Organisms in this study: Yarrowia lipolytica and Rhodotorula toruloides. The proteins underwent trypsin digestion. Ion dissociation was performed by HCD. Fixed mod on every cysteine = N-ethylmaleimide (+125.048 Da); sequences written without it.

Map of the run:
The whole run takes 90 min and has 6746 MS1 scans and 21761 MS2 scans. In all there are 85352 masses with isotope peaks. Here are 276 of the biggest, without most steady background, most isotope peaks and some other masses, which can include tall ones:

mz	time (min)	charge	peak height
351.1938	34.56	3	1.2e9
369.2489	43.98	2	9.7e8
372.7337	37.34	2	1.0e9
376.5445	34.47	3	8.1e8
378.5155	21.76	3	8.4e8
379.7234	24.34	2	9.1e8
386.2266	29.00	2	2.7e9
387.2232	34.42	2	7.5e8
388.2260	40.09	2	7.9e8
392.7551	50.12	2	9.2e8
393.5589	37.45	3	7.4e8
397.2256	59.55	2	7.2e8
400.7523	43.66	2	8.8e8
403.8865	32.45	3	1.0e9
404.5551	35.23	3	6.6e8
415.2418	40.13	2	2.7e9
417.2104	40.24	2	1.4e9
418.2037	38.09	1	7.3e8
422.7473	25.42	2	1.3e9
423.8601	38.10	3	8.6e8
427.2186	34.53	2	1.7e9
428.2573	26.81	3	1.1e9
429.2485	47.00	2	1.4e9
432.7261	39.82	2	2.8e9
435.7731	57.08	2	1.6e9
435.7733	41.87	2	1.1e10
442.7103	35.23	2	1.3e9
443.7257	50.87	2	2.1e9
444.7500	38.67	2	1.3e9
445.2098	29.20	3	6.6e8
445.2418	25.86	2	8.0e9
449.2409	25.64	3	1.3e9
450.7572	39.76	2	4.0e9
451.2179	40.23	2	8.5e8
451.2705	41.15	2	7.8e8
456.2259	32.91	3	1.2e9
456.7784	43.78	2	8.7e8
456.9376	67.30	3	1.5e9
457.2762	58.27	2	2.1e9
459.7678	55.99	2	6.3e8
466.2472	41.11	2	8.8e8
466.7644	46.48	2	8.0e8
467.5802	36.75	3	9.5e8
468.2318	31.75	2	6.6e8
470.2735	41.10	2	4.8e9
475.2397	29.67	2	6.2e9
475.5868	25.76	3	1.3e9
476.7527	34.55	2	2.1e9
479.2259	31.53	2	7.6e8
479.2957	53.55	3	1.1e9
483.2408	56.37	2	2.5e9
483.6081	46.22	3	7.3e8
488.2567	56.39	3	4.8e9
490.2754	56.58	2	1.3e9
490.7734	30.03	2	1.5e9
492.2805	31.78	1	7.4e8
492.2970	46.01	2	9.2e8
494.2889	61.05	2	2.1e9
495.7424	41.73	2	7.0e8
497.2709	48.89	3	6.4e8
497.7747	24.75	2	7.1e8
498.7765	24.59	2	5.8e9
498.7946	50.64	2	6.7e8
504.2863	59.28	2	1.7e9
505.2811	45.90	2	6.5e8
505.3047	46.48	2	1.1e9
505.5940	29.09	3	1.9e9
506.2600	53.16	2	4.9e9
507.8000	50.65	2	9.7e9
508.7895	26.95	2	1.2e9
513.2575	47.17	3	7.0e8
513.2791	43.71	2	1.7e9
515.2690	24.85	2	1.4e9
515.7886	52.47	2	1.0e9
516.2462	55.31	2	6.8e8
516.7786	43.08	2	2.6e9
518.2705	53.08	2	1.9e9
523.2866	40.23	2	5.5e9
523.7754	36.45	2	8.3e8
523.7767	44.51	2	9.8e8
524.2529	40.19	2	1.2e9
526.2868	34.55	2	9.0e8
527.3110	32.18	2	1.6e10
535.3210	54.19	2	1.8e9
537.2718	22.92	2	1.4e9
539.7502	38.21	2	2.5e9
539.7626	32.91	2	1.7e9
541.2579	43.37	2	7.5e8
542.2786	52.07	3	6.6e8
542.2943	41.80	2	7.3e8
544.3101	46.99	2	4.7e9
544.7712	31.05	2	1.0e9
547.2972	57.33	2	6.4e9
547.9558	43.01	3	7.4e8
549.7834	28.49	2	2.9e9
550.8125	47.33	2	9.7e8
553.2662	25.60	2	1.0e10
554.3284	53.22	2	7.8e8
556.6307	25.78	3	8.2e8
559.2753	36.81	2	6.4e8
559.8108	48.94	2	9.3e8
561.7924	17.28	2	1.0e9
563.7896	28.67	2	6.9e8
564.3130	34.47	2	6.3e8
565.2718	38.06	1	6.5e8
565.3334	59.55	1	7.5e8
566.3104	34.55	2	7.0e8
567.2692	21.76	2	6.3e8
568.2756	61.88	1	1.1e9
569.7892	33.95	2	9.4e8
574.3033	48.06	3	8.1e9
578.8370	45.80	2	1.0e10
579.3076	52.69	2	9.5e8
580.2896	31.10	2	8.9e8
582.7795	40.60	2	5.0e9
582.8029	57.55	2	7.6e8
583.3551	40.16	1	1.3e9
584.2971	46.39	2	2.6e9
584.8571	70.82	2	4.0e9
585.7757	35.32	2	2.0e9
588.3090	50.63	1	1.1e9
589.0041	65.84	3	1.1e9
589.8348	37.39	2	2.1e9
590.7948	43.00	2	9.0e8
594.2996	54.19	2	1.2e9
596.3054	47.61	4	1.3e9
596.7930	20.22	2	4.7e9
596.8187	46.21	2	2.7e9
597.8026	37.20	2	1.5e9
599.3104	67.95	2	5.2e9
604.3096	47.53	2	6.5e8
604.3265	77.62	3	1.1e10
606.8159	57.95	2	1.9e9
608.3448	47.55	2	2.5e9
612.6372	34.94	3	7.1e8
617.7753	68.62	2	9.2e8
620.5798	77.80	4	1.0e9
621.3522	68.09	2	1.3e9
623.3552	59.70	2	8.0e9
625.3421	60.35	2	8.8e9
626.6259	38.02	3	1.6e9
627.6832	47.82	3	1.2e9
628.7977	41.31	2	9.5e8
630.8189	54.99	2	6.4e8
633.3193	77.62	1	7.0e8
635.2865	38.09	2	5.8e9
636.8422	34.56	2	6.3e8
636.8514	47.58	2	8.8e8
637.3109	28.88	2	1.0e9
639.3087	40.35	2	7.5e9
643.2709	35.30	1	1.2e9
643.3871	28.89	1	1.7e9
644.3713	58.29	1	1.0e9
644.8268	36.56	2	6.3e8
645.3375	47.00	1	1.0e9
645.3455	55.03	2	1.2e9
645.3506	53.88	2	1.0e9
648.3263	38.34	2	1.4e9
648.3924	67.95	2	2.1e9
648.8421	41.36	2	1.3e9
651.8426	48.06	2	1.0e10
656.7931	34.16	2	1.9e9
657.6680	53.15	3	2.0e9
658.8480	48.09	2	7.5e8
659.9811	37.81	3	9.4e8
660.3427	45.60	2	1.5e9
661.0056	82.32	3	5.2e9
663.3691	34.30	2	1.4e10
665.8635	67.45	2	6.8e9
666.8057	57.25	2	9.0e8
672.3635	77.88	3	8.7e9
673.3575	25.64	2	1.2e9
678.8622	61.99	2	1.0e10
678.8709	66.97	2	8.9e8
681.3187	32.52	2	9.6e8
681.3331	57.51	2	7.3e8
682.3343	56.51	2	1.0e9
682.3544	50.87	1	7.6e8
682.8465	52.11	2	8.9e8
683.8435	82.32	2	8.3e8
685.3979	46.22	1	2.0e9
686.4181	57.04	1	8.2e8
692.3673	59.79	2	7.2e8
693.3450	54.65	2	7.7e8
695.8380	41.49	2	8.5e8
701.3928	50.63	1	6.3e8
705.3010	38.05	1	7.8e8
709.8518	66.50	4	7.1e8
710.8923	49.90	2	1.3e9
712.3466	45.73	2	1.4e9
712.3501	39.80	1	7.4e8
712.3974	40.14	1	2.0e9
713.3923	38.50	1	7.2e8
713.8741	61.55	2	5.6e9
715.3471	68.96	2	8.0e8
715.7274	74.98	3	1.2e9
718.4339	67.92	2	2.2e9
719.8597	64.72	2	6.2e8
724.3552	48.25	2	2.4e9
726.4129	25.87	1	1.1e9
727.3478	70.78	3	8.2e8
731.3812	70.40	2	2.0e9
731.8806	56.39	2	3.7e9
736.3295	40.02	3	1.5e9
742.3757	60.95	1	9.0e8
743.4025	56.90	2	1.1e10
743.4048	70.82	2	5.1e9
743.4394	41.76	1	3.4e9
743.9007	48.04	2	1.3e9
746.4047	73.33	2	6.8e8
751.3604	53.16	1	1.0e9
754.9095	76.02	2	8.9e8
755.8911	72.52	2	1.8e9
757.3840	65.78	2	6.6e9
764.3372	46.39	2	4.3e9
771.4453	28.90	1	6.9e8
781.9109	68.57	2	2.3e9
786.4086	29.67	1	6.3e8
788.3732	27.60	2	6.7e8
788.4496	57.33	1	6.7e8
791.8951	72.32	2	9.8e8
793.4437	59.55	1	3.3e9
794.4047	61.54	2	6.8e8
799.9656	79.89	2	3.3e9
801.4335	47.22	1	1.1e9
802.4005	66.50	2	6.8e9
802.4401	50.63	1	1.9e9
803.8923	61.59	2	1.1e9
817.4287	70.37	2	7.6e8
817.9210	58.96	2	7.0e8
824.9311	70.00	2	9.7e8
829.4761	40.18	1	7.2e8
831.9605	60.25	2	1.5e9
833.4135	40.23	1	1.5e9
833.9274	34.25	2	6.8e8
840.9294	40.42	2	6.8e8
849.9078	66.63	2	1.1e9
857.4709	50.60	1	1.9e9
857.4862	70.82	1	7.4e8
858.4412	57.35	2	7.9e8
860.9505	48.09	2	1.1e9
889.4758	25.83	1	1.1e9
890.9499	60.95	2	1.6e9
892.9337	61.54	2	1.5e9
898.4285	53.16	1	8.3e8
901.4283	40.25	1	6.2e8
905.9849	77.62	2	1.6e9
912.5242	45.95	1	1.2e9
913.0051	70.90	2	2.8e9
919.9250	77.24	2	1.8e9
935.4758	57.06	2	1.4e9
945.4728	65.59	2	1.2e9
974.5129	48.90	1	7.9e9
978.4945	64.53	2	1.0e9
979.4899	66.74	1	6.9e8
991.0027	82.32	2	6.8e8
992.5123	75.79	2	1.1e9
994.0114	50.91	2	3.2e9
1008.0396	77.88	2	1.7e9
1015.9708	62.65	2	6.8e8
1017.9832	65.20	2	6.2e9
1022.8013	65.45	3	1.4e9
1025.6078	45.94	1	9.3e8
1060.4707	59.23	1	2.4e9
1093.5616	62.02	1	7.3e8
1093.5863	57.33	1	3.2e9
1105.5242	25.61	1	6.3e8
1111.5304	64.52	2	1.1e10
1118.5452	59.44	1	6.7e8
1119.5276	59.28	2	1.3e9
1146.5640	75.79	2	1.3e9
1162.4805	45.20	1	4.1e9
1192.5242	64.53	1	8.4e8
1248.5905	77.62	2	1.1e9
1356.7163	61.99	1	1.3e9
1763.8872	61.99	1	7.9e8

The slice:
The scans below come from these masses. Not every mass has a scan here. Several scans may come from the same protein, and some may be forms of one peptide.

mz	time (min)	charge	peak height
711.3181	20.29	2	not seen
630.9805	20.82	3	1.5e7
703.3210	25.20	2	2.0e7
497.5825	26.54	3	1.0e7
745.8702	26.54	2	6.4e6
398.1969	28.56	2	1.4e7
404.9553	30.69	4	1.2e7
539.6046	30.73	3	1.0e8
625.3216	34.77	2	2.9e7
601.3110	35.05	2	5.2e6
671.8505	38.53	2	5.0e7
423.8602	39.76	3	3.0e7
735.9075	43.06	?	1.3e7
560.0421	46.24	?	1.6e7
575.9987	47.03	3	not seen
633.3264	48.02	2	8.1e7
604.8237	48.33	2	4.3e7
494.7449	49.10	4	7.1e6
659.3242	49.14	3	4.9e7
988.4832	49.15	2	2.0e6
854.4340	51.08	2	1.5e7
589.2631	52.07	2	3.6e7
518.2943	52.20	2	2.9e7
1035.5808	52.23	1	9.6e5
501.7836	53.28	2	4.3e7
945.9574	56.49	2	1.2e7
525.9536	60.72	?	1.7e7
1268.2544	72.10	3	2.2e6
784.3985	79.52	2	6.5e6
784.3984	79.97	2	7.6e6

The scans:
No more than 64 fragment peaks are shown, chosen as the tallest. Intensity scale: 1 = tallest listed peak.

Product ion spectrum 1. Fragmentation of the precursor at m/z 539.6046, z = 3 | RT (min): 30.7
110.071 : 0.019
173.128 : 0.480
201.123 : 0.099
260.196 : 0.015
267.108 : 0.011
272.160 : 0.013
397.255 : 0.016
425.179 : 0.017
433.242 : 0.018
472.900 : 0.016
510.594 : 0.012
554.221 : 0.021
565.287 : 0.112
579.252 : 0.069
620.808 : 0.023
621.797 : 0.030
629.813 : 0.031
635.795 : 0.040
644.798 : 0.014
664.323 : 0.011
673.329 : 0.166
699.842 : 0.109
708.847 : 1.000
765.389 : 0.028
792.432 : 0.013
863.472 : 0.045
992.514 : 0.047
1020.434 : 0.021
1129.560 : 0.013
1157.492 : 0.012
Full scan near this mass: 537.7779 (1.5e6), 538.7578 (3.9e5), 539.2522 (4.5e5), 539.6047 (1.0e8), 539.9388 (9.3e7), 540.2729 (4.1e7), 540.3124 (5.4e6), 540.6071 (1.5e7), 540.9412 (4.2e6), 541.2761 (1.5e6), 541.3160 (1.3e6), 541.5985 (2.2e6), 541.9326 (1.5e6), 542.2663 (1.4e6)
Peaks accounted for: y2 +IK 260.196; y3 +H 397.255; y6 +H[+15.9949]LE 792.432; y7 +A 863.472; y8 +E 992.514; y9 +H 1129.560; y9^2 565.287; y10^2 +E 629.813; y11^2 +S 673.329; y12^2 +A 708.847; y12^3 472.900; y13^2 +L 765.389; y13^3 510.594; b2 +SL 201.123; b3 +A 272.160; y10-18^2 620.808; y11-18^2 664.323; y12-18^2 699.842; a2 173.128; int. EH 267.108; int. ASEH 425.179; imm(H) 110.071
Possible peptides:
- SLASEHEAH[+15.9949]LEHIK, probability 70%
From: RHTO0S11e05974g1_1 (RHTO0S_11e05974g, A0A061B931), if the peptide is right

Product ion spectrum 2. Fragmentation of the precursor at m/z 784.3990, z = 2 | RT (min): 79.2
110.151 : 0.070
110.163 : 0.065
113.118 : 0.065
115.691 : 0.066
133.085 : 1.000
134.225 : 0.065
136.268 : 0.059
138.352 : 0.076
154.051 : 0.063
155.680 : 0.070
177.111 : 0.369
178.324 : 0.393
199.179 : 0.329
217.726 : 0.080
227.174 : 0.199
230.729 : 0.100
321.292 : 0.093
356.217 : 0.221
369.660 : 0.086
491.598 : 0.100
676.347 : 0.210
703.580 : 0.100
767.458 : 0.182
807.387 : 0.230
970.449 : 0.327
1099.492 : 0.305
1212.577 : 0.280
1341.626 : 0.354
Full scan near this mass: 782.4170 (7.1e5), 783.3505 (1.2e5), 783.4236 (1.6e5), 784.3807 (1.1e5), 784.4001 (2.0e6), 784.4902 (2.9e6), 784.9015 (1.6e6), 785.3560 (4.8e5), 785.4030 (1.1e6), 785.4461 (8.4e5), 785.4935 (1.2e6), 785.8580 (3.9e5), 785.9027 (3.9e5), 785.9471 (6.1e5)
Peaks accounted for: y6 676.347; y7 +M 807.387; y8 +Y 970.449; y9 +E 1099.492; y10 +L 1212.577; y11 +E 1341.626; b2 +LI 227.174; b3 +E 356.217; a2 199.179
Possible peptides:
- LIELEYMSVDDLK, probability 99%
From: Ribosomal protein (AAT19DRAFT_16003, A0A061AI54)

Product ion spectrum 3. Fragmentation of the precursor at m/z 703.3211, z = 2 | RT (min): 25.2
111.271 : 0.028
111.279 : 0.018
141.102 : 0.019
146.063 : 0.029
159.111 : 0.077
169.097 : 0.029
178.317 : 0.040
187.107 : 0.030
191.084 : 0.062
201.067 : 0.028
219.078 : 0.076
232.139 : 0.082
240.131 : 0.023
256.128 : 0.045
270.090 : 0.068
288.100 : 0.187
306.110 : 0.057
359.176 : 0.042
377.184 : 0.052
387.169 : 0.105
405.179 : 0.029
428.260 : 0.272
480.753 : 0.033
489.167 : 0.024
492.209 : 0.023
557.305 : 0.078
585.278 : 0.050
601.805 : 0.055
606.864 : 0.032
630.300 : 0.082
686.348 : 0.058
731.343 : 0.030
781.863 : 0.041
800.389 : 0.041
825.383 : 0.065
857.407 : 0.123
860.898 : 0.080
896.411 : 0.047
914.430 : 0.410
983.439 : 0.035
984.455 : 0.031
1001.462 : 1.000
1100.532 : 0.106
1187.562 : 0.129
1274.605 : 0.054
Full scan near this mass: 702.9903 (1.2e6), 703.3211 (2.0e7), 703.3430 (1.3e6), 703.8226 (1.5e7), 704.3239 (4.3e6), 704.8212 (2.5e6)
Peaks accounted for: y2 +GR 232.139; y4 +PV 428.260; y5 +E 557.305; y6 +E 686.348; y7 +N 800.389; y8 +G 857.407; y9 +G 914.430; y10 +S 1001.462; y11 +V 1100.532; y12 +S 1187.562; y13 +S 1274.605; b2 +MS 219.078; b3 +S 306.110; b4 +V 405.179; b5 +S 492.209; y9-18 896.411; y10-18 983.439; y12-18^2 585.278; b2-18 201.067; b3-18 288.100; b4-18 387.169; a2 191.084; a4 377.184; int. SV-28 159.111; int. SV-18 169.097; int. SV 187.107
Possible peptides:
- MSSVSGGNEEPVGR, probability 99%
From: Cell wall surface anchor family protein (FGENESH: predicted gene_12.136, A0A0K3CNQ7)

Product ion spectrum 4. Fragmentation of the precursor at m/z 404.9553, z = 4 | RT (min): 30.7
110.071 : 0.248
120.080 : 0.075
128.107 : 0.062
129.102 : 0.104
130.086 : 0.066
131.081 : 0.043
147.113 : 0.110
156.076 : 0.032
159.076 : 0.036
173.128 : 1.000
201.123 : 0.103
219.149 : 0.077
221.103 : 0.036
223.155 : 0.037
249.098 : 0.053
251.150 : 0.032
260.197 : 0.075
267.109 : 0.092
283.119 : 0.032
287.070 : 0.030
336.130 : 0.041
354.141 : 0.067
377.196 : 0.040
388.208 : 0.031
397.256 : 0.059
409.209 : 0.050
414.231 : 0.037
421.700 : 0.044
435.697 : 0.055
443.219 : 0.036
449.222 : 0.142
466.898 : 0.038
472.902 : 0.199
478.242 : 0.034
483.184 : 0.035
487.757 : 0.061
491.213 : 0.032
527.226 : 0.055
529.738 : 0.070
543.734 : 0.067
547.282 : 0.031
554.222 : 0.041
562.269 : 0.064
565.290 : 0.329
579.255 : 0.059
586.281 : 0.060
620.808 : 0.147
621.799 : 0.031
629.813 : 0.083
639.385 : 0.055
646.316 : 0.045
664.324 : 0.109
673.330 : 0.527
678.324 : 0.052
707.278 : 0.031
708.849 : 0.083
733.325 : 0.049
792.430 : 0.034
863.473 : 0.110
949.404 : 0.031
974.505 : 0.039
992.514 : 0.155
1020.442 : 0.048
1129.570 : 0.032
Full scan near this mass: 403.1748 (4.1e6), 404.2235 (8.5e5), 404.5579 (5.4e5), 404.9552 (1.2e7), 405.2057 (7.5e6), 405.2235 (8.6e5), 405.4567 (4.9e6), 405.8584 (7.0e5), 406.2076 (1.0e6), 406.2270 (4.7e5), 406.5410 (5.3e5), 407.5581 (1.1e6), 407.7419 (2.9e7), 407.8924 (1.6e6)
Peaks accounted for: y1 +K 147.113; y2 +I 260.197; y3 +H 397.256; y5 +LE 639.385; y6 +H[+15.9949] 792.430; y7 +A 863.473; y8 +E 992.514; y9 +H 1129.570; y9^2 565.290; y9^3 377.196; y10^2 +E 629.813; y11^2 +S 673.330; y11^3 449.222; y12^2 +A 708.849; y12^3 472.902; b2 +SL 201.123; y1-18 129.102; y1-17 130.086; y6-17^2 388.208; y8-18 974.505; y8-18^2 487.757; y10-18^2 620.808; y11-18^2 664.324; a2 173.128; int. AS-28 131.081; int. AS 159.076; int. HI-28 223.155; int. EH-18 249.098; int. HI 251.150; int. EH 267.109; int. SEH-18 336.130; int. SEH 354.141; int. SEHE 483.184; imm(H) 110.071
Possible peptides:
- SLASEHEAH[+15.9949]LEHIK, probability 90%
From: RHTO0S11e05974g1_1 (RHTO0S_11e05974g, A0A061B931)

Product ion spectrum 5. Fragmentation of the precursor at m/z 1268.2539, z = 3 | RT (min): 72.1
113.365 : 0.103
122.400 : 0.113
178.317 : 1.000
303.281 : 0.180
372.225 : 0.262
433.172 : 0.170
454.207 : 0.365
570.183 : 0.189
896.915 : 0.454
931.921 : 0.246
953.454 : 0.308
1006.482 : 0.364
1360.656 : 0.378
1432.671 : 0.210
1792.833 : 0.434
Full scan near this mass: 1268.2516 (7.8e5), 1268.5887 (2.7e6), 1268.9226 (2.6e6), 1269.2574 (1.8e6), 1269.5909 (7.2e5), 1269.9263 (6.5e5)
Peaks accounted for: y3 +PQK 372.225; y12 1360.656; y16 1792.833; y16^2 896.915; b5 454.207; b10 953.454; int. PYGD 433.172
Possible peptides:
- SSHAAPPSFAPSGVTSADTEIPYGDPACASSAYLPQK, probability 60%
From: 5-demethoxyubiquinone hydroxylase, mitochondrial (FGENESH: predicted gene_8.303, A0A0K3CIW6), if the peptide is right

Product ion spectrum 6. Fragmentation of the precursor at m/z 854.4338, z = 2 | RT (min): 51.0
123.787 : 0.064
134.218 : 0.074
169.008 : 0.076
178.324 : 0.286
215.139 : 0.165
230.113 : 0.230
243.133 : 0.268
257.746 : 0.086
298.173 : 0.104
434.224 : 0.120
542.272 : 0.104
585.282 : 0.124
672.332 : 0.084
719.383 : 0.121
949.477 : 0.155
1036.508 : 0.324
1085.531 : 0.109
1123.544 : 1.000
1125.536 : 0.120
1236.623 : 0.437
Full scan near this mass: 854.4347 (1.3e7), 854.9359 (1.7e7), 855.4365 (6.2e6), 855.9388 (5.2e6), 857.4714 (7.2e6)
Peaks accounted for: y4 434.224; y7 +ATL 719.383; y9 +TE 949.477; y10 +S 1036.508; y11 +S 1123.544; y12 +L 1236.623; b2 +LE 243.133; a2 215.139; int. TQ 230.113
Possible peptides:
- LETQLSSTEATLADTK, probability 90%
From: Uncharacterized protein (FGENESH: predicted gene_6.506, A0A0K3CFI2)

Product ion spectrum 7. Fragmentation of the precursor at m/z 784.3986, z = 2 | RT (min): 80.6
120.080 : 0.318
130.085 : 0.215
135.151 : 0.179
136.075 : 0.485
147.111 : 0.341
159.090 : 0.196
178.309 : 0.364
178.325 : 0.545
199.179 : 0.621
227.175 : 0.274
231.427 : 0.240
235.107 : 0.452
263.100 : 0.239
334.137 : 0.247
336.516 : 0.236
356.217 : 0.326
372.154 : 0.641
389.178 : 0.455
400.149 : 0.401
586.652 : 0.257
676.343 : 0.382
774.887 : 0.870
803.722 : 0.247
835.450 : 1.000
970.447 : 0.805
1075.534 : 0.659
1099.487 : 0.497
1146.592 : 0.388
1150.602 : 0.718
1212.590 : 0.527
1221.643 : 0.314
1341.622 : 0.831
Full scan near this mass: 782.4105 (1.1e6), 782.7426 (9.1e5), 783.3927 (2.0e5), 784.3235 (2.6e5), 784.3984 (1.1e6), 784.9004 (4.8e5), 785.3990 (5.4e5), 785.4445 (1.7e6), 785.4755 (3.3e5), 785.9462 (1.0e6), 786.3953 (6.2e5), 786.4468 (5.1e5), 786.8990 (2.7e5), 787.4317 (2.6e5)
Same precursor as scan 2. Recurring here: scan 2's b2, b3, y6, y8, y9, y10 and y11.
Peaks accounted for: y1 +K 147.111; y6 676.343; y8 +YM 970.447; y9 +E 1099.487; y10 +L 1212.590; y11 +E 1341.622; b2 +LI 227.175; b3 +E 356.217; y1-17 130.085; a2 199.179; imm(Y) 136.075
Possible peptides:
- LIELEYMSVDDLK, probability 99%
From: Ribosomal protein (AAT19DRAFT_16003, A0A061AI54)

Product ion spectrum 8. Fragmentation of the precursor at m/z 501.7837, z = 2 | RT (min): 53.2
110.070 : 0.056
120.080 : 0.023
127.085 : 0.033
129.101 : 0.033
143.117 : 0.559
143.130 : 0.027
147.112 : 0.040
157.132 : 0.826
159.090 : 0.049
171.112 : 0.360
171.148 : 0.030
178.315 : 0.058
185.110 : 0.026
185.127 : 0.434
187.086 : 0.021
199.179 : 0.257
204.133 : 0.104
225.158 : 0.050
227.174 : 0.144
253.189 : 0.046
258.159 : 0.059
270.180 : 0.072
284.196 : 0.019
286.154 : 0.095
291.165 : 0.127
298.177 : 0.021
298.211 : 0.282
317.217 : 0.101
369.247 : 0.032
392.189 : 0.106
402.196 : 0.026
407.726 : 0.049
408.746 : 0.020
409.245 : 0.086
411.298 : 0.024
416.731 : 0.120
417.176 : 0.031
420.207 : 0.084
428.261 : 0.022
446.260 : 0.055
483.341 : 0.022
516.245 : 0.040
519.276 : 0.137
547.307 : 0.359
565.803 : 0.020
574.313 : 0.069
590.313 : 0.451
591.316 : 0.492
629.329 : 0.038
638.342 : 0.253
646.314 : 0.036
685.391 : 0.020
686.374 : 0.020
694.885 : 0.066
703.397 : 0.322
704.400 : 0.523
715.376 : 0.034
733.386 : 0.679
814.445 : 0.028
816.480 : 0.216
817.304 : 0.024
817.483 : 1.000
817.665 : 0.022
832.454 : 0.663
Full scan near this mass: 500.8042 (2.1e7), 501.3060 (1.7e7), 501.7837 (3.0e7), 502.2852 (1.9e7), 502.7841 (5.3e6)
Peaks accounted for: y1 +K 147.112; y2 +G 204.133; y3 +I 317.217; y4 +E 446.260; y5 +T 547.307; y6 +W 733.386; y7 +V 832.454; y7^2 416.731; b2 +AV 171.112; b3 +V 270.180; y1-18 129.101; y6-18 715.376; y7-18 814.445; y7-18^2 407.726; a2 143.117; int. WTE 417.176; int. VWTE 516.245; imm(W) 159.090
Possible peptides:
- AVVWTEIGK, probability 99%
From: Glycoside hydrolase, family 5 (Rt10032_c08g3677, A0A511KH10)

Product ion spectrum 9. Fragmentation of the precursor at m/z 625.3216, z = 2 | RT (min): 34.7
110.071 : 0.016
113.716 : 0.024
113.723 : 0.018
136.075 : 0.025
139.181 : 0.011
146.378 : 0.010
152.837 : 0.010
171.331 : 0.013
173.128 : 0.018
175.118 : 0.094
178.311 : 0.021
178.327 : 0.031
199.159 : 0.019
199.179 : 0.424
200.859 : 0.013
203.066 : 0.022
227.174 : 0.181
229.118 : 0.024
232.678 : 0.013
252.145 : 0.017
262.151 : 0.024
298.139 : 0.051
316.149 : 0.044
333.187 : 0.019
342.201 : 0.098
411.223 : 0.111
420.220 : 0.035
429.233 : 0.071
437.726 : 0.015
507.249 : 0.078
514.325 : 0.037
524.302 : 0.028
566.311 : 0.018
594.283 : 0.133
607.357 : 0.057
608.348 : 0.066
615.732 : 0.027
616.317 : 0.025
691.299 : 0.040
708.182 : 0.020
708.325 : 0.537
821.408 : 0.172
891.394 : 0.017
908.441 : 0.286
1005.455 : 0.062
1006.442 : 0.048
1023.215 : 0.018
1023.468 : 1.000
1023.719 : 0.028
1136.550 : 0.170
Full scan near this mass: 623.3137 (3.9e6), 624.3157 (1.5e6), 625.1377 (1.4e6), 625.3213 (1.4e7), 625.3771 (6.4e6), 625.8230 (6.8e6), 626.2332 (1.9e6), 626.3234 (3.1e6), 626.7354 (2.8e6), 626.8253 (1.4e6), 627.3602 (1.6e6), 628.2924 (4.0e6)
Peaks accounted for: y1 +R 175.118; y2 +S 262.151; y3 +A 333.187; y4 +S 420.220; y5 +S 507.249; y6 +S 594.283; y7 +N 708.325; y8 +I 821.408; y9 +S 908.441; y10 +D 1023.468; y11 +L 1136.550; b2 +IL 227.174; b3 +D 342.201; b4 +S 429.233; y7-17 691.299; y10-18 1005.455; y10-17 1006.442; b4-18 411.223; b5-18 524.302; a2 199.179; precursor-18^2 616.317; int. DS 203.066; int. LD 229.118; int. LDS-18 298.139; int. LDS 316.149
Possible peptides:
- ILDSINSSSASR, probability 99%
From: Cell wall surface anchor family protein (FGENESH: predicted gene_12.136, A0A0K3CNQ7)

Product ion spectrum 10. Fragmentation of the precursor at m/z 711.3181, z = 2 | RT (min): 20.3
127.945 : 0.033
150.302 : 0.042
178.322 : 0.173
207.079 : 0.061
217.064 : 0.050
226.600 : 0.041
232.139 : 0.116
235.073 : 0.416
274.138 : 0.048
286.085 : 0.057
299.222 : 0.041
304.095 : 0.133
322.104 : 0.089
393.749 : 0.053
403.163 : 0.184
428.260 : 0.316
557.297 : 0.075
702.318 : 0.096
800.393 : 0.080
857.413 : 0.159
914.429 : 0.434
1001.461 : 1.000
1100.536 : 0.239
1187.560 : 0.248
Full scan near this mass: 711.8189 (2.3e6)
Compared with scan 3, the neutral mass is about 15.99 Da heavier. Shared peaks include that scan's y4, y5, y7, y8, y9, y10, y11 and y12. Moved by the same mass: scan 3's b2 to 235.073, b3 to 322.104.
Peaks accounted for: y2 +GR 232.139; y4 +PV 428.260; y5 +E 557.297; y7 +NE 800.393; y8 +G 857.413; y9 +G 914.429; y10 +S 1001.461; y11 +V 1100.536; y12 +S 1187.560; b2 +M[+15.9949]S 235.073; b3 +S 322.104; b2-18 217.064; b3-18 304.095; b4-18 403.163; a2 207.079; precursor-18^2 702.318; int. SSV 274.138
Possible peptides:
- M[+15.9949]SSVSGGNEEPVGR, probability 99%
From: Cell wall surface anchor family protein (FGENESH: predicted gene_12.136, A0A0K3CNQ7)

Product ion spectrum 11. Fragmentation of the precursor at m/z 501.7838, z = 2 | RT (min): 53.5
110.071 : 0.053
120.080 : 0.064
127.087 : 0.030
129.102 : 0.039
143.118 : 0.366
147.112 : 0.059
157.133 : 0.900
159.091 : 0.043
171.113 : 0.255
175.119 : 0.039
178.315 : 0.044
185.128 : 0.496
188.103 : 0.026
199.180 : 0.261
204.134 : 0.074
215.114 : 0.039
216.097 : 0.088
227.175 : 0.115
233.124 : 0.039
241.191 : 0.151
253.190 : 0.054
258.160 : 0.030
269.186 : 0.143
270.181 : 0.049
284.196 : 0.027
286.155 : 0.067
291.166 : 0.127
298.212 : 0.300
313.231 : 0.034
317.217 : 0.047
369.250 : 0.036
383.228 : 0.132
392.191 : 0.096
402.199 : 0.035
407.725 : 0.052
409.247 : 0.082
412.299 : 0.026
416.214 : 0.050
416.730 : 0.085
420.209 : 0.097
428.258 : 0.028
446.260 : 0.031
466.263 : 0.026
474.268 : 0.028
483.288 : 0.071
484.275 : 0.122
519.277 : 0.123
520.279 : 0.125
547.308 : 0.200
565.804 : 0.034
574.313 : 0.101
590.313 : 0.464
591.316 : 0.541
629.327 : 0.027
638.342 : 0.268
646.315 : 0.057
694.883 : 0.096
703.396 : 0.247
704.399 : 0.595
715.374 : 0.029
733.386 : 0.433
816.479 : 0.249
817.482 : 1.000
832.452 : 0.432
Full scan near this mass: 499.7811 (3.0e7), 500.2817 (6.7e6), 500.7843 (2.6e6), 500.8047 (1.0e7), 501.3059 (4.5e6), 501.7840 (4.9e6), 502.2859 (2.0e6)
Same precursor as scan 8 and at about the same time. The peaks in common include scan 8's y1, y2, y3, y4, y5, y6, y7 and y7^2.
Peaks accounted for: y1 +K 147.112; y2 +G 204.134; y3 +I 317.217; y4 +E 446.260; y5 +T 547.308; y6 +W 733.386; y7 +V 832.452; y7^2 416.730; y8^2 +V 466.263; b2 +AV 171.113; b3 +V 270.181; y1-18 129.102; y6-18 715.374; y7-18^2 407.725; a2 143.118; imm(W) 159.091
Possible peptides:
- AVVWTEIGK, probability 99%
From: Glycoside hydrolase, family 5 (Rt10032_c08g3677, A0A511KH10)

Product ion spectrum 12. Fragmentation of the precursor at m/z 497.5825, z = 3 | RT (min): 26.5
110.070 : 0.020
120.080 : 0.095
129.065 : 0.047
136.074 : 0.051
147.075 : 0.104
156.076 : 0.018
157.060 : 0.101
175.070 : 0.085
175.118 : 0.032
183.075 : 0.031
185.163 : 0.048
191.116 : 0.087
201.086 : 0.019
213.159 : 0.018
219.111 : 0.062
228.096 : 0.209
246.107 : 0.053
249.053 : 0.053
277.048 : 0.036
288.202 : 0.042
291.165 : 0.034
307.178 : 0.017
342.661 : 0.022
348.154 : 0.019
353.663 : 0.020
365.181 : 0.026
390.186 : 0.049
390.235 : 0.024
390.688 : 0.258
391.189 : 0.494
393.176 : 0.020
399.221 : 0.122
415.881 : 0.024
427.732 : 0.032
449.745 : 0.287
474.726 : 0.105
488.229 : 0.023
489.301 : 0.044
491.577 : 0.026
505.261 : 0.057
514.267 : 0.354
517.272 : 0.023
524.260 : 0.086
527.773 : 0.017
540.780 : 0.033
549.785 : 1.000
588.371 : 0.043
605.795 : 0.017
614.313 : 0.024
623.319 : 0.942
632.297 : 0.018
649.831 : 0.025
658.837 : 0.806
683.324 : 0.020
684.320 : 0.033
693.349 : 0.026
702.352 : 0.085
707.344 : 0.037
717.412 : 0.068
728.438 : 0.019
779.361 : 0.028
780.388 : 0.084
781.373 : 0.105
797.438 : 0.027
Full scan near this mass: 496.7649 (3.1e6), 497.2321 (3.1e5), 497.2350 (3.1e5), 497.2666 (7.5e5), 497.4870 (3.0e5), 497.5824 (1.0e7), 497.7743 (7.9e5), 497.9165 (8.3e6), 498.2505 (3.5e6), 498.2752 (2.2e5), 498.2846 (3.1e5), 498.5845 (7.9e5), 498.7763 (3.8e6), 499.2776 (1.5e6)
Peaks accounted for: y1 +R 175.118; y5^2 307.178; y7 +PS 797.438; y7^2 399.221; y8^2 +T 449.745; y9^2 +E 514.267; y10^2 +A 549.785; y11^2 +F 623.319; y11^3 415.881; y12^2 +A 658.837; y13^2 +S 702.352; b2 +SS 175.070; b3 +A 246.107; b4 +F 393.176; y9-18^2 505.261; y10-18^2 540.780; y11-18^2 614.313; y12-18^2 649.831; y13-18^2 693.349; b2-18 157.060; b3-18 228.096; a2 147.075; a4 365.181; precursor-18^3 491.577; int. AE-18 183.075; int. AF-28 191.116; int. AE 201.086; int. AF 219.111; int. FAE 348.154; imm(F) 120.080
Possible peptides:
- SSAFAETPSPANRR, probability 99%
From: Cell wall surface anchor family protein (FGENESH: predicted gene_12.136, A0A0K3CNQ7)

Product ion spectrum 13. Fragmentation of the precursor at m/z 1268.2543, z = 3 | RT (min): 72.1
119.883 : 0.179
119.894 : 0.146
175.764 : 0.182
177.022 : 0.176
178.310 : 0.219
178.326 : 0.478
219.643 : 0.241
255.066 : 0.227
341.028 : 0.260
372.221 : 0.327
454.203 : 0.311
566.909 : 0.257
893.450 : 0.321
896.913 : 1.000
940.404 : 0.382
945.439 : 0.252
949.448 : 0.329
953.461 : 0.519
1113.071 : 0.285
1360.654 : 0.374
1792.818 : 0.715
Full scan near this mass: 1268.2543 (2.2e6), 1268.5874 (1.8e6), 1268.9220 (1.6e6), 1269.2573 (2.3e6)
Peaks accounted for: y3 +PQK 372.221; y12 1360.654; y16 1792.818; y16^2 896.913; b5 454.203
Possible peptides:
- SSHAAPPSFAPSGVTSADTEIPYGDPACASSAYLPQK, probability 60%
From: 5-demethoxyubiquinone hydroxylase, mitochondrial (FGENESH: predicted gene_8.303, A0A0K3CIW6), if the peptide is right

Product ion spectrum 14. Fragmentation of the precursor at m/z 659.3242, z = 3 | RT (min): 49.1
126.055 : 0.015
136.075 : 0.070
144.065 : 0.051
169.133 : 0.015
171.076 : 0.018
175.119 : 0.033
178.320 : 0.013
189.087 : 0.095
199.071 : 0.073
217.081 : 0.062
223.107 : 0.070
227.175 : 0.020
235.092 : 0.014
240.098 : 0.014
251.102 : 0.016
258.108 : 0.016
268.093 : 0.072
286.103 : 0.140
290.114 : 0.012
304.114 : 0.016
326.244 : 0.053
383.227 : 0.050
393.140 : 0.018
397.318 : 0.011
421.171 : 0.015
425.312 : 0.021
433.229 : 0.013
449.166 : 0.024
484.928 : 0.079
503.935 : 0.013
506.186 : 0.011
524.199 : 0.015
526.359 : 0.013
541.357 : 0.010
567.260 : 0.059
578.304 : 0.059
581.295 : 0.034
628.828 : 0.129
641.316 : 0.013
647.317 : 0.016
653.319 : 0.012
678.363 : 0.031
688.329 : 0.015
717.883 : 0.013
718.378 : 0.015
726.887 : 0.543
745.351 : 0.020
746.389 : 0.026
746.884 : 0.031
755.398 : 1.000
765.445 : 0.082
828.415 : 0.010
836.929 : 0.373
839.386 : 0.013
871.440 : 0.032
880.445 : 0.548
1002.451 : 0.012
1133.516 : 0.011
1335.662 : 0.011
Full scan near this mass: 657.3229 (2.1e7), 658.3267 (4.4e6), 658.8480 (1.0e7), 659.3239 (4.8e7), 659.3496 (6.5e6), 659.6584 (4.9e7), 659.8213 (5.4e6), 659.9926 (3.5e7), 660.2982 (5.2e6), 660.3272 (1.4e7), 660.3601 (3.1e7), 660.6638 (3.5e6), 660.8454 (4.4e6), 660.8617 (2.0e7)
Peaks accounted for: y1 +R 175.119; y4 +PLR 541.357; y6 +SH 765.445; y6^2 383.227; y10^2 578.304; y11^2 +T 628.828; y12^2 +V 678.363; y13^2 +P 726.887; y14^2 +G 755.398; y15^2 +Y 836.929; y16^2 +S 880.445; b2 +DT 217.081; b3 +S 304.114; b5 +YG 524.199; y13-18^2 717.883; y13-17^2 718.378; y14-18^2 746.389; y14-17^2 746.884; y15-17^2 828.415; y16-18^2 871.440; b2-18 199.071; b3-18 286.103; b4-18 449.166; b5-18 506.186; a2 189.087; precursor-18^3 653.319; int. SY-28 223.107; int. SY 251.102; int. FADS 421.171; imm(Y) 136.075
Possible peptides:
- DTSYGPVTGFADSHPLRR, probability 99%
From: BY PROTMAP: gi|472580555|gb|EMS18347.1| carboxylesterase type B [Rhodosporidium toruloides NP11] gi|647401877|emb|CDR48232.1| RHTO0S16e04104g1_1 [Rhodosporidium toruloides] (FGENESH: predicted gene_6.322, A0A0K3CCQ5)

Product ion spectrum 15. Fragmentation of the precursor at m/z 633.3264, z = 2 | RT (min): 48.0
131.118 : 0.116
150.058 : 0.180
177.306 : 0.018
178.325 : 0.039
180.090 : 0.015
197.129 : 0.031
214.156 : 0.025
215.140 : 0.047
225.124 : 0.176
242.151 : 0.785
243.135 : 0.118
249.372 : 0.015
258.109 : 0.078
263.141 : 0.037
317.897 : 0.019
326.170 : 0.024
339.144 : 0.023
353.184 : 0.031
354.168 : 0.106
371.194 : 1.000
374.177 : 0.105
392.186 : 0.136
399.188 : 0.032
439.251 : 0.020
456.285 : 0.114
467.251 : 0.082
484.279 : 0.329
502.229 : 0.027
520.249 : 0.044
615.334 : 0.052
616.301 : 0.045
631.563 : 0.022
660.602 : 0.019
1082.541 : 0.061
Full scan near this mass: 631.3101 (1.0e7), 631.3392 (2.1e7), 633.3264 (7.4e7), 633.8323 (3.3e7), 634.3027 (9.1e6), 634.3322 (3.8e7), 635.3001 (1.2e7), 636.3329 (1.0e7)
Peaks accounted for: nothing assigned
Possible peptides: unknown

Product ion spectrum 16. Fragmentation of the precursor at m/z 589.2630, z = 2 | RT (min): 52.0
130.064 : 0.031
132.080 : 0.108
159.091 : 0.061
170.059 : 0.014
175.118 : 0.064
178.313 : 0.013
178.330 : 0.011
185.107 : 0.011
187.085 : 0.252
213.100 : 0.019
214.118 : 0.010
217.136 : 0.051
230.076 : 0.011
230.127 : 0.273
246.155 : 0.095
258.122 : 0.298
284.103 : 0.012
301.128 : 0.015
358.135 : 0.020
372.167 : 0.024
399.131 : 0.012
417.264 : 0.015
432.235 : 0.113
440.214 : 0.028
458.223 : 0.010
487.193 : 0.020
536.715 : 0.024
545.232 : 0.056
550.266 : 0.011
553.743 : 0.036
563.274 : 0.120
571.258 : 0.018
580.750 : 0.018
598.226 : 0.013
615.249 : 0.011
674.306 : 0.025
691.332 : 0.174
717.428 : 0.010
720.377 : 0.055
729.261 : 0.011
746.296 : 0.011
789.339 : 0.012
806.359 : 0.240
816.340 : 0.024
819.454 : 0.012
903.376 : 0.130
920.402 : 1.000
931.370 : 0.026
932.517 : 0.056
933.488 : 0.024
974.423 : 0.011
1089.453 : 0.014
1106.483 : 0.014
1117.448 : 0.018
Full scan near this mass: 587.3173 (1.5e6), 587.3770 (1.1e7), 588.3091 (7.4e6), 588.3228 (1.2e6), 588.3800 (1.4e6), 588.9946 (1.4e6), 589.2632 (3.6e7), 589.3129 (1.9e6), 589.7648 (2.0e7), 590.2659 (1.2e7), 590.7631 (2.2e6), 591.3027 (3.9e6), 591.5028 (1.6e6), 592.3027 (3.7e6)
Peaks accounted for: y1 +R 175.118; y2 +A 246.155; y3 +W 432.235; y4 +M 563.274; y5 +Q 691.332; y6 +D 806.359; y7 +N 920.402; y8 +W 1106.483; y8^2 553.743; b2 +AW 258.122; b3 +N 372.167; b4 +D 487.193; b5 +Q 615.249; b6 +M 746.296; y5-17 674.306; y6-17 789.339; y7-17 903.376; y8-17 1089.453; y8-17^2 545.232; b5-17 598.226; b6-17 729.261; a2 230.127; precursor-17^2 580.750; int. ND 230.076; int. WN 301.128; int. NDQ 358.135; imm(W) 159.091
Possible peptides:
- AWNDQMWAR, probability 99%
From: ARID/BRIGHT DNA-binding domain containing protein (Rt10032_c17g5907, A0A511KND1)

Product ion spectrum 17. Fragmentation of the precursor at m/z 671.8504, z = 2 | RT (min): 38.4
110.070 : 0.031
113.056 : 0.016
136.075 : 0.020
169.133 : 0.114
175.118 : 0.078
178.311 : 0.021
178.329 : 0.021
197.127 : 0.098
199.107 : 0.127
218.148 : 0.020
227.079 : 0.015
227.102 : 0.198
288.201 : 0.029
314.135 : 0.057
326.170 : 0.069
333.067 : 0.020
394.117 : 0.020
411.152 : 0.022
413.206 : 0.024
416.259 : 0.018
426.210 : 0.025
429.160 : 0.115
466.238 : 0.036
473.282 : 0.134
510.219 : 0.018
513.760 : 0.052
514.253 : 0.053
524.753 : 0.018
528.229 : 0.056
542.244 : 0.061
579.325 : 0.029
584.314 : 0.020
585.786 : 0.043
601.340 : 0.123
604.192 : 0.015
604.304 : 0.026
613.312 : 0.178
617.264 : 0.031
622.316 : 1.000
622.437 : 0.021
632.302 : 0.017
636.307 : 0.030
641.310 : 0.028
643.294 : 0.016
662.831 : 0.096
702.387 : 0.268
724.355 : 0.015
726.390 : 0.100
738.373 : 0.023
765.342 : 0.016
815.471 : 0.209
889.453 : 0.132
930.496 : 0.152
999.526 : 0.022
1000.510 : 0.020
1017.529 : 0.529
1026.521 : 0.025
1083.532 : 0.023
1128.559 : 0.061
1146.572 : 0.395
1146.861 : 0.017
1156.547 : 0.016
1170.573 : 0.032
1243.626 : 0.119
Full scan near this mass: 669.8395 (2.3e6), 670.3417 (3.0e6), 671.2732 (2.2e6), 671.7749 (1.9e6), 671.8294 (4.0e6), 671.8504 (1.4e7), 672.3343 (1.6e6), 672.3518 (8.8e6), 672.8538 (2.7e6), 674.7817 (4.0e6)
Peaks accounted for: y1 +R 175.118; y2 +L 288.201; y3 +Q 416.259; y4 +G 473.282; y5 +Q 601.340; y6 +T 702.387; y7 +L 815.471; y8 +D 930.496; y9 +S 1017.529; y10 +E 1146.572; y11 +P 1243.626; y11^2 622.316; b2 +VP 197.127; b3 +E 326.170; b4 +S 413.206; b5 +D 528.229; b6 +L 641.310; y5-17 584.314; y9-18 999.526; y9-17 1000.510; y10-18 1128.559; y11-18^2 613.312; b5-18 510.219; b7-18 724.355; a2 169.133; int. PE-28 199.107; int. PE 227.102; int. PES 314.135; int. PESD 429.160; int. PESDL 542.244; int. PESDLT 643.294
Possible peptides:
- VPESDLTQGQLR, probability 99%
From: Cytochrome c oxidase subunit 2 (FGENESH: predicted gene_4.2, A0A0K3CCV0)

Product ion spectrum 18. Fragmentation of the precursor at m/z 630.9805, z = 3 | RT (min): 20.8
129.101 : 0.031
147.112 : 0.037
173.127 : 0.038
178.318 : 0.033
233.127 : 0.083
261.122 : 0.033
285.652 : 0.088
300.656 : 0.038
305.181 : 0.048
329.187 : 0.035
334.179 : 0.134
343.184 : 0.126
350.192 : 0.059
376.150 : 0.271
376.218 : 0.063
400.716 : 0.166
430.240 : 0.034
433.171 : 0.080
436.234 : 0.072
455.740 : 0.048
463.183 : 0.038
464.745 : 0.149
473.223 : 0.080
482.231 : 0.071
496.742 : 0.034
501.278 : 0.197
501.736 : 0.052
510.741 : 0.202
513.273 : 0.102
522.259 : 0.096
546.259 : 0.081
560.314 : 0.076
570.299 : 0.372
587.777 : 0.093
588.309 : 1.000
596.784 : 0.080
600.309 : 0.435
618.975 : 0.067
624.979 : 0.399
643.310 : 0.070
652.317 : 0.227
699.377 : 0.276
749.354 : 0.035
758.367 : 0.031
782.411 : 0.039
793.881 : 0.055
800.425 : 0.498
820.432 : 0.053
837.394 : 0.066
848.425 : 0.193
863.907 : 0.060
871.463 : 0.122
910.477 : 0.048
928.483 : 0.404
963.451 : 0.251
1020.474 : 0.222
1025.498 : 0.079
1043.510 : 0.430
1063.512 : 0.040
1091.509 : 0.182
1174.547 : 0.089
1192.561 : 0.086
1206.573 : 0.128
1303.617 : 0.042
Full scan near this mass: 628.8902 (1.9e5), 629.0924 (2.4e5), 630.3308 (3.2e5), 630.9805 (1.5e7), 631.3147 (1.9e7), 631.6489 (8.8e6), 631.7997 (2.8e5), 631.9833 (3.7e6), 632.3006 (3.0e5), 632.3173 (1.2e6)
Peaks accounted for: y1 +K 147.112; y3 +SA 305.181; y4 +A 376.218; y5 +H 513.273; y6 +S 600.309; y6^2 300.656; y7 +V 699.377; y7^2 350.192; y8 +T 800.425; y8^2 400.716; y9 +A 871.463; y9^2 436.234; y10 +G 928.483; y10^2 464.745; y11 +D 1043.510; y11^2 522.259; y12 +Y 1206.573; y13 +P 1303.617; y13^2 652.317; b4 430.240; b5 +A 501.278; b6 +S 588.309; b7^2 +P 343.184; b8 +Y 848.425; b9 +D 963.451; b9^2 482.231; b10 +G 1020.474; b10^2 510.741; b11 +A 1091.509; b11^2 546.259; b12 +T 1192.561; b12^2 596.784; b15^2 +VSH 758.367; b16^2 +A 793.881; b17^2 +S 837.394; y1-18 129.101; y8-18 782.411; y10-18 910.477; y10-18^2 455.740; y11-18 1025.498; y13-18^2 643.310; b6-18 570.299; b6-18^2 285.652; b7-18^2 334.179; b9-18^2 473.223; b10-18^2 501.736; b12-18 1174.547; b12-18^2 587.777; b15-18^2 749.354; b18-18^2 863.907; a6 560.314; a8 820.432; a11 1063.512; precursor-18^3 624.979; int. PY-28 233.127; int. PY 261.122; int. PYD 376.150; int. PYDG 433.171; int. SPYD 463.183
Possible peptides:
- RATTASPYDGATVSHASAK, probability 99%
From: Cell wall surface anchor family protein (FGENESH: predicted gene_12.136, A0A0K3CNQ7)

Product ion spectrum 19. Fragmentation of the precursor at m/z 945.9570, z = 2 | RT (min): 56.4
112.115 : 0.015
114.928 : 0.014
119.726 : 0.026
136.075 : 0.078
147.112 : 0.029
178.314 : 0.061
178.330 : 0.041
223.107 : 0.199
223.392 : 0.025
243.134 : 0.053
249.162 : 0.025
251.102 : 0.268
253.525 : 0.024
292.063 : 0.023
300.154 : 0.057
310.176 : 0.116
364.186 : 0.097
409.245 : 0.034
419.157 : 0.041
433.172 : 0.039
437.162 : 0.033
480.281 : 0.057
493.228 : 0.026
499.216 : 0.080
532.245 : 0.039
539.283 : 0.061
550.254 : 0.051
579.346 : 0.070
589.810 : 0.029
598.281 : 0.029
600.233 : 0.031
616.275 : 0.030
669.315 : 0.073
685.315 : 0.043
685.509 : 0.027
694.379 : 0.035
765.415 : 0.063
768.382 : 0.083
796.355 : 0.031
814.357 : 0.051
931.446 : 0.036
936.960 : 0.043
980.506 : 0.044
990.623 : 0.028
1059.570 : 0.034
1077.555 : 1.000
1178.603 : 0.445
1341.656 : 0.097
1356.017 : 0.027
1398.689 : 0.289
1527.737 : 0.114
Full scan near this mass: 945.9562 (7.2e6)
Peaks accounted for: y1 +K 147.112; y2 +Y 310.176; y3 +V 409.245; y4 +A 480.281; y5 +V 579.346; y6 +D 694.379; y7 +A 765.415; y9 +SQ 980.506; y10 +P 1077.555; y10^2 539.283; y11 +T 1178.603; y11^2 589.810; y12 +Y 1341.656; y13 +G 1398.689; y14 +E 1527.737; b2 +SY 251.102; b3 +I 364.186; b4 +E 493.228; b5 +G 550.254; b7 +YT 814.357; b5-18 532.245; b7-18 796.355; a2 223.107; precursor-18^2 936.960; int. IE 243.134; int. IEG 300.154; int. PSQAD 499.216; int. PSQADV 598.281; imm(Y) 136.075
Possible peptides:
- SYIEGYTPSQADVAVYK, probability 99%
From: Elongation factor 1-beta (FGENESH: predicted gene_11.260, A0A0K3CLT6)

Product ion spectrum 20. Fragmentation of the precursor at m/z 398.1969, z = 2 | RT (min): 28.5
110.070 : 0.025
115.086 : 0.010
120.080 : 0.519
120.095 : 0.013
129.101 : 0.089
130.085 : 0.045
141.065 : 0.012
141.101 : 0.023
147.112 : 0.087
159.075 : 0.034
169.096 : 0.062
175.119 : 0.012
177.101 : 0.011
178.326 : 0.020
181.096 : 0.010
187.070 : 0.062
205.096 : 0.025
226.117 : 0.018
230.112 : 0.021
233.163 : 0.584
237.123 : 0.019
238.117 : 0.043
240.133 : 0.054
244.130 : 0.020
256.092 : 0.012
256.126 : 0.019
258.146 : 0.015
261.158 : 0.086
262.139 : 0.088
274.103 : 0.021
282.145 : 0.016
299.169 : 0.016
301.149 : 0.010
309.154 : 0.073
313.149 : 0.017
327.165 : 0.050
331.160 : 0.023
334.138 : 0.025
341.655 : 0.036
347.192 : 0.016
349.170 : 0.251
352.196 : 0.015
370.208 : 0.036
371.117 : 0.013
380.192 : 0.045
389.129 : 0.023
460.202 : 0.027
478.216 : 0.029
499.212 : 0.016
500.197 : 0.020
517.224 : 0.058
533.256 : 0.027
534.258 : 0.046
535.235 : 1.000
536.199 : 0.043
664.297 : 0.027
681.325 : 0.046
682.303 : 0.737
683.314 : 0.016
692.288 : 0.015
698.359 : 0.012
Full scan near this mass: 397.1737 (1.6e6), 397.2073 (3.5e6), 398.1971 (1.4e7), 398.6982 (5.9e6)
Peaks accounted for: y1 +K 147.112; y2 +D 262.139; y3 +S 349.170; y4 +E 478.216; y5 +G 535.235; y6 +F 682.303; y6^2 341.655; b2 +LF 261.158; b5 +GES 534.258; y1-18 129.101; y1-17 130.085; y2-18 244.130; y3-18 331.160; y4-18 460.202; y5-18 517.224; y6-18 664.297; a2 233.163; int. GE-28 159.075; int. FG-28 177.101; int. GE 187.070; int. FG 205.096; int. GES-18 256.092; int. GES 274.103; int. FGE 334.138; int. GESD 389.129; imm(F) 120.080
Possible peptides:
- LFGESDK, probability 99%
From: Pre-mRNA-splicing factor 18 (AAT19DRAFT_11316, A0A2S9ZXU8)

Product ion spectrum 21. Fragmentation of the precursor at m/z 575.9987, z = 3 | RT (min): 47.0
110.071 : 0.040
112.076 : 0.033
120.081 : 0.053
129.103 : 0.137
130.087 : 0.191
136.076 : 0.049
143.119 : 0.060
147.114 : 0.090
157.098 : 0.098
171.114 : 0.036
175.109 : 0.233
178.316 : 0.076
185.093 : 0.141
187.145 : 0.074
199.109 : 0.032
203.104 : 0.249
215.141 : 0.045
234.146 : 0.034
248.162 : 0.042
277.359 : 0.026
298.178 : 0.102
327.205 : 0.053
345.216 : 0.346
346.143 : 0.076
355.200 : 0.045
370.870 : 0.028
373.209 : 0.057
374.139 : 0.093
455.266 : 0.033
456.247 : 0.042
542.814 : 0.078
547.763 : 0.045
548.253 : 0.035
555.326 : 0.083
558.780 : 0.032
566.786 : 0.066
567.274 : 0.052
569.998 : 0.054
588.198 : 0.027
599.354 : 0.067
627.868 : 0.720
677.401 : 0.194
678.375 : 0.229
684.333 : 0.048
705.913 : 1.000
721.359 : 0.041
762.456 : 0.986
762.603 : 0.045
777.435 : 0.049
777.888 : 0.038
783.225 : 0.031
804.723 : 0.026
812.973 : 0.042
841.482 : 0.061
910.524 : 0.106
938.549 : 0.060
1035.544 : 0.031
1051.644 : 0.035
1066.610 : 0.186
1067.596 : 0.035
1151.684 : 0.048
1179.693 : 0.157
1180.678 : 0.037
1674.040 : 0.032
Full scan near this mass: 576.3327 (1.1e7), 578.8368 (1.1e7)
Peaks accounted for: nothing assigned
Possible peptides: unassigned

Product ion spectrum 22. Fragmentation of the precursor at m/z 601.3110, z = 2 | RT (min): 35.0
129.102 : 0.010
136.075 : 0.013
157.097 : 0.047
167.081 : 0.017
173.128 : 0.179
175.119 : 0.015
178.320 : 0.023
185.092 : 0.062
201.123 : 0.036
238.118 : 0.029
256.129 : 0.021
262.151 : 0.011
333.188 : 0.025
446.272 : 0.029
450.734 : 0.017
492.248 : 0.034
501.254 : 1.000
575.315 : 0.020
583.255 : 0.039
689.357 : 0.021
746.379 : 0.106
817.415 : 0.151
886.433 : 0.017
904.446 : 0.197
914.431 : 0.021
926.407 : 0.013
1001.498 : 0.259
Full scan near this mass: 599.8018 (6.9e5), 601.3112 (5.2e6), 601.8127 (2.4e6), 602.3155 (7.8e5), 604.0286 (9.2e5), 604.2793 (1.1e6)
Peaks accounted for: nothing assigned
Possible peptides: no confident match

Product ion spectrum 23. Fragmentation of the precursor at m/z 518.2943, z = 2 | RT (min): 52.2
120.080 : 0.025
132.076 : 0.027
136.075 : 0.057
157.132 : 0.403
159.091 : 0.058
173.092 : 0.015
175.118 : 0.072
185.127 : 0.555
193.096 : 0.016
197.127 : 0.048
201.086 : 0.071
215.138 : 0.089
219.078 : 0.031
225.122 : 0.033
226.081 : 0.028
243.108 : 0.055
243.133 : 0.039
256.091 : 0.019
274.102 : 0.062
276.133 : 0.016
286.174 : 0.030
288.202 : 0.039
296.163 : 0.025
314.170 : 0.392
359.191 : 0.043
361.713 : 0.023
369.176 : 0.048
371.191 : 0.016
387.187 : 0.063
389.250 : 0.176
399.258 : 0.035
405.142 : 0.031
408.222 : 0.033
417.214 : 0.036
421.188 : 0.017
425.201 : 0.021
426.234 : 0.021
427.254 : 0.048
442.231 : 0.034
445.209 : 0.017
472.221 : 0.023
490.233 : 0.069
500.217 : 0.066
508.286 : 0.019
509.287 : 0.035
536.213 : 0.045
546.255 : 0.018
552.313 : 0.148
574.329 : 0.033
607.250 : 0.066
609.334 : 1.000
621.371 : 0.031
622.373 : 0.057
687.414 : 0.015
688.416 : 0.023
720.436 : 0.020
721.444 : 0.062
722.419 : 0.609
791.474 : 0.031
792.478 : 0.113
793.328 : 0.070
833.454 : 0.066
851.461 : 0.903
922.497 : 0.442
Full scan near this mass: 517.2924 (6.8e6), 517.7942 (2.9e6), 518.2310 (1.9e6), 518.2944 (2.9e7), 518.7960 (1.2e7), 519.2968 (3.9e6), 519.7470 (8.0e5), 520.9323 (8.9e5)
Peaks accounted for: y1 +R 175.118; y2 +I 288.202; y3 +T 389.250; y4 +Y 552.313; y5 +G 609.334; y6 +L 722.419; y6^2 361.713; y7 +E 851.461; y7^2 426.234; y8 +A 922.497; b2 +LA 185.127; b3 +E 314.170; b4 +L 427.254; y7-18 833.454; b3-18 296.163; a2 157.132; a3 286.174; a4 399.258; precursor-18^2 509.287; int. AE-28 173.092; int. TI-18 197.127; int. AE 201.086; int. TI 215.138; int. AELG 371.191; imm(Y) 136.075
Possible peptides:
- LAELGYTIR, probability 99%
From: Proteophosphoglycan ppg4 (AAT19DRAFT_10915, A0A2S9ZYB9)
Likely co-fragmented peptide: ELWADMDR [z=2] - b2 243.133; y3 421.188; y4 536.213; y5 607.250; y6 793.328

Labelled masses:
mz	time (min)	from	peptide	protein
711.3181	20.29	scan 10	M[+15.9949]SSVSGGNEEPVGR	Cell wall surface anchor family protein (A0A0K3CNQ7)
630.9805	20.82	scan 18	RATTASPYDGATVSHASAK	Cell wall surface anchor family protein (A0A0K3CNQ7)
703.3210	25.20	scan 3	MSSVSGGNEEPVGR	Cell wall surface anchor family protein (A0A0K3CNQ7)
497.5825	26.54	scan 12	SSAFAETPSPANRR	Cell wall surface anchor family protein (A0A0K3CNQ7)
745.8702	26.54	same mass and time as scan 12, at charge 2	SSAFAETPSPANRR	Cell wall surface anchor family protein (A0A0K3CNQ7)
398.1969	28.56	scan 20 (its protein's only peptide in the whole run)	LFGESDK	Pre-mRNA-splicing factor 18 (A0A2S9ZXU8) (rests on one peptide)
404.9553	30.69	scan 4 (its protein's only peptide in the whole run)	SLASEHEAH[+15.9949]LEHIK	RHTO0S11e05974g1_1 (A0A061B931) (rests on one peptide)
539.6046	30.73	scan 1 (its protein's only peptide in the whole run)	SLASEHEAH[+15.9949]LEHIK (uncertain)	RHTO0S11e05974g1_1 (A0A061B931), if the peptide is right (rests on one peptide)
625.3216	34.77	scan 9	ILDSINSSSASR	Cell wall surface anchor family protein (A0A0K3CNQ7)
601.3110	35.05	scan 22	unknown	-
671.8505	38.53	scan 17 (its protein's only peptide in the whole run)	VPESDLTQGQLR	Cytochrome c oxidase subunit 2 (A0A0K3CCV0) (rests on one peptide)
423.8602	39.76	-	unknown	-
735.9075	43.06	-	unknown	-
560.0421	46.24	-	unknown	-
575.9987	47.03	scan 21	unknown	-
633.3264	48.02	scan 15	unknown	-
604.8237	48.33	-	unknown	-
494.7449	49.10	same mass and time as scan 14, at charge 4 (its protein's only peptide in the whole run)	DTSYGPVTGFADSHPLRR	BY PROTMAP: gi|472580555|gb|EMS18347.1| carboxylesterase type B [Rhodosporidium toruloides NP11] gi|647401877|emb|CDR48232.1| RHTO0S16e04104g1_1 [Rhodosporidium toruloides] (A0A0K3CCQ5) (rests on one peptide)
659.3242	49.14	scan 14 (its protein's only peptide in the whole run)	DTSYGPVTGFADSHPLRR	BY PROTMAP: gi|472580555|gb|EMS18347.1| carboxylesterase type B [Rhodosporidium toruloides NP11] gi|647401877|emb|CDR48232.1| RHTO0S16e04104g1_1 [Rhodosporidium toruloides] (A0A0K3CCQ5) (rests on one peptide)
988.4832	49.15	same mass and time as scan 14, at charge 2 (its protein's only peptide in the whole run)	DTSYGPVTGFADSHPLRR	BY PROTMAP: gi|472580555|gb|EMS18347.1| carboxylesterase type B [Rhodosporidium toruloides NP11] gi|647401877|emb|CDR48232.1| RHTO0S16e04104g1_1 [Rhodosporidium toruloides] (A0A0K3CCQ5) (rests on one peptide)
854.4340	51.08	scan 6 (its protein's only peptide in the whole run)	LETQLSSTEATLADTK	Uncharacterized protein (A0A0K3CFI2) (rests on one peptide)
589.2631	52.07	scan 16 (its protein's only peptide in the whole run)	AWNDQMWAR	ARID/BRIGHT DNA-binding domain containing protein (A0A511KND1) (rests on one peptide)
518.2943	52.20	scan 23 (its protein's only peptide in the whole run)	LAELGYTIR	Proteophosphoglycan ppg4 (A0A2S9ZYB9) (rests on one peptide)
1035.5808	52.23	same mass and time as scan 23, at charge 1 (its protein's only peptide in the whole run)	LAELGYTIR	Proteophosphoglycan ppg4 (A0A2S9ZYB9) (rests on one peptide)
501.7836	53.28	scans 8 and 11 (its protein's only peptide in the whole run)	AVVWTEIGK	Glycoside hydrolase, family 5 (A0A511KH10) (rests on one peptide)
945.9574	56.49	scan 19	SYIEGYTPSQADVAVYK	Elongation factor 1-beta (A0A0K3CLT6)
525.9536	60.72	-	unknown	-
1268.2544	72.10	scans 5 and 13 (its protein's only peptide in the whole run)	SSHAAPPSFAPSGVTSADTEIPYGDPACASSAYLPQK (uncertain)	5-demethoxyubiquinone hydroxylase, mitochondrial (A0A0K3CIW6), if the peptide is right (rests on one peptide)
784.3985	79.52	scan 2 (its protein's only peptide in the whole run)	LIELEYMSVDDLK	Ribosomal protein (A0A061AI54) (rests on one peptide)
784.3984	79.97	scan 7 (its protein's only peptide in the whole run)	LIELEYMSVDDLK	Ribosomal protein (A0A061AI54) (rests on one peptide)

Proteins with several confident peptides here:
- Scans 3, 9, 10, 12 and 18: 4 peptides of Cell wall surface anchor family protein (FGENESH: predicted gene_12.136, A0A0K3CNQ7). These scans cover residues 325-336, 831-844, 1049-1067 and 1110-1123 of its 1423 residues.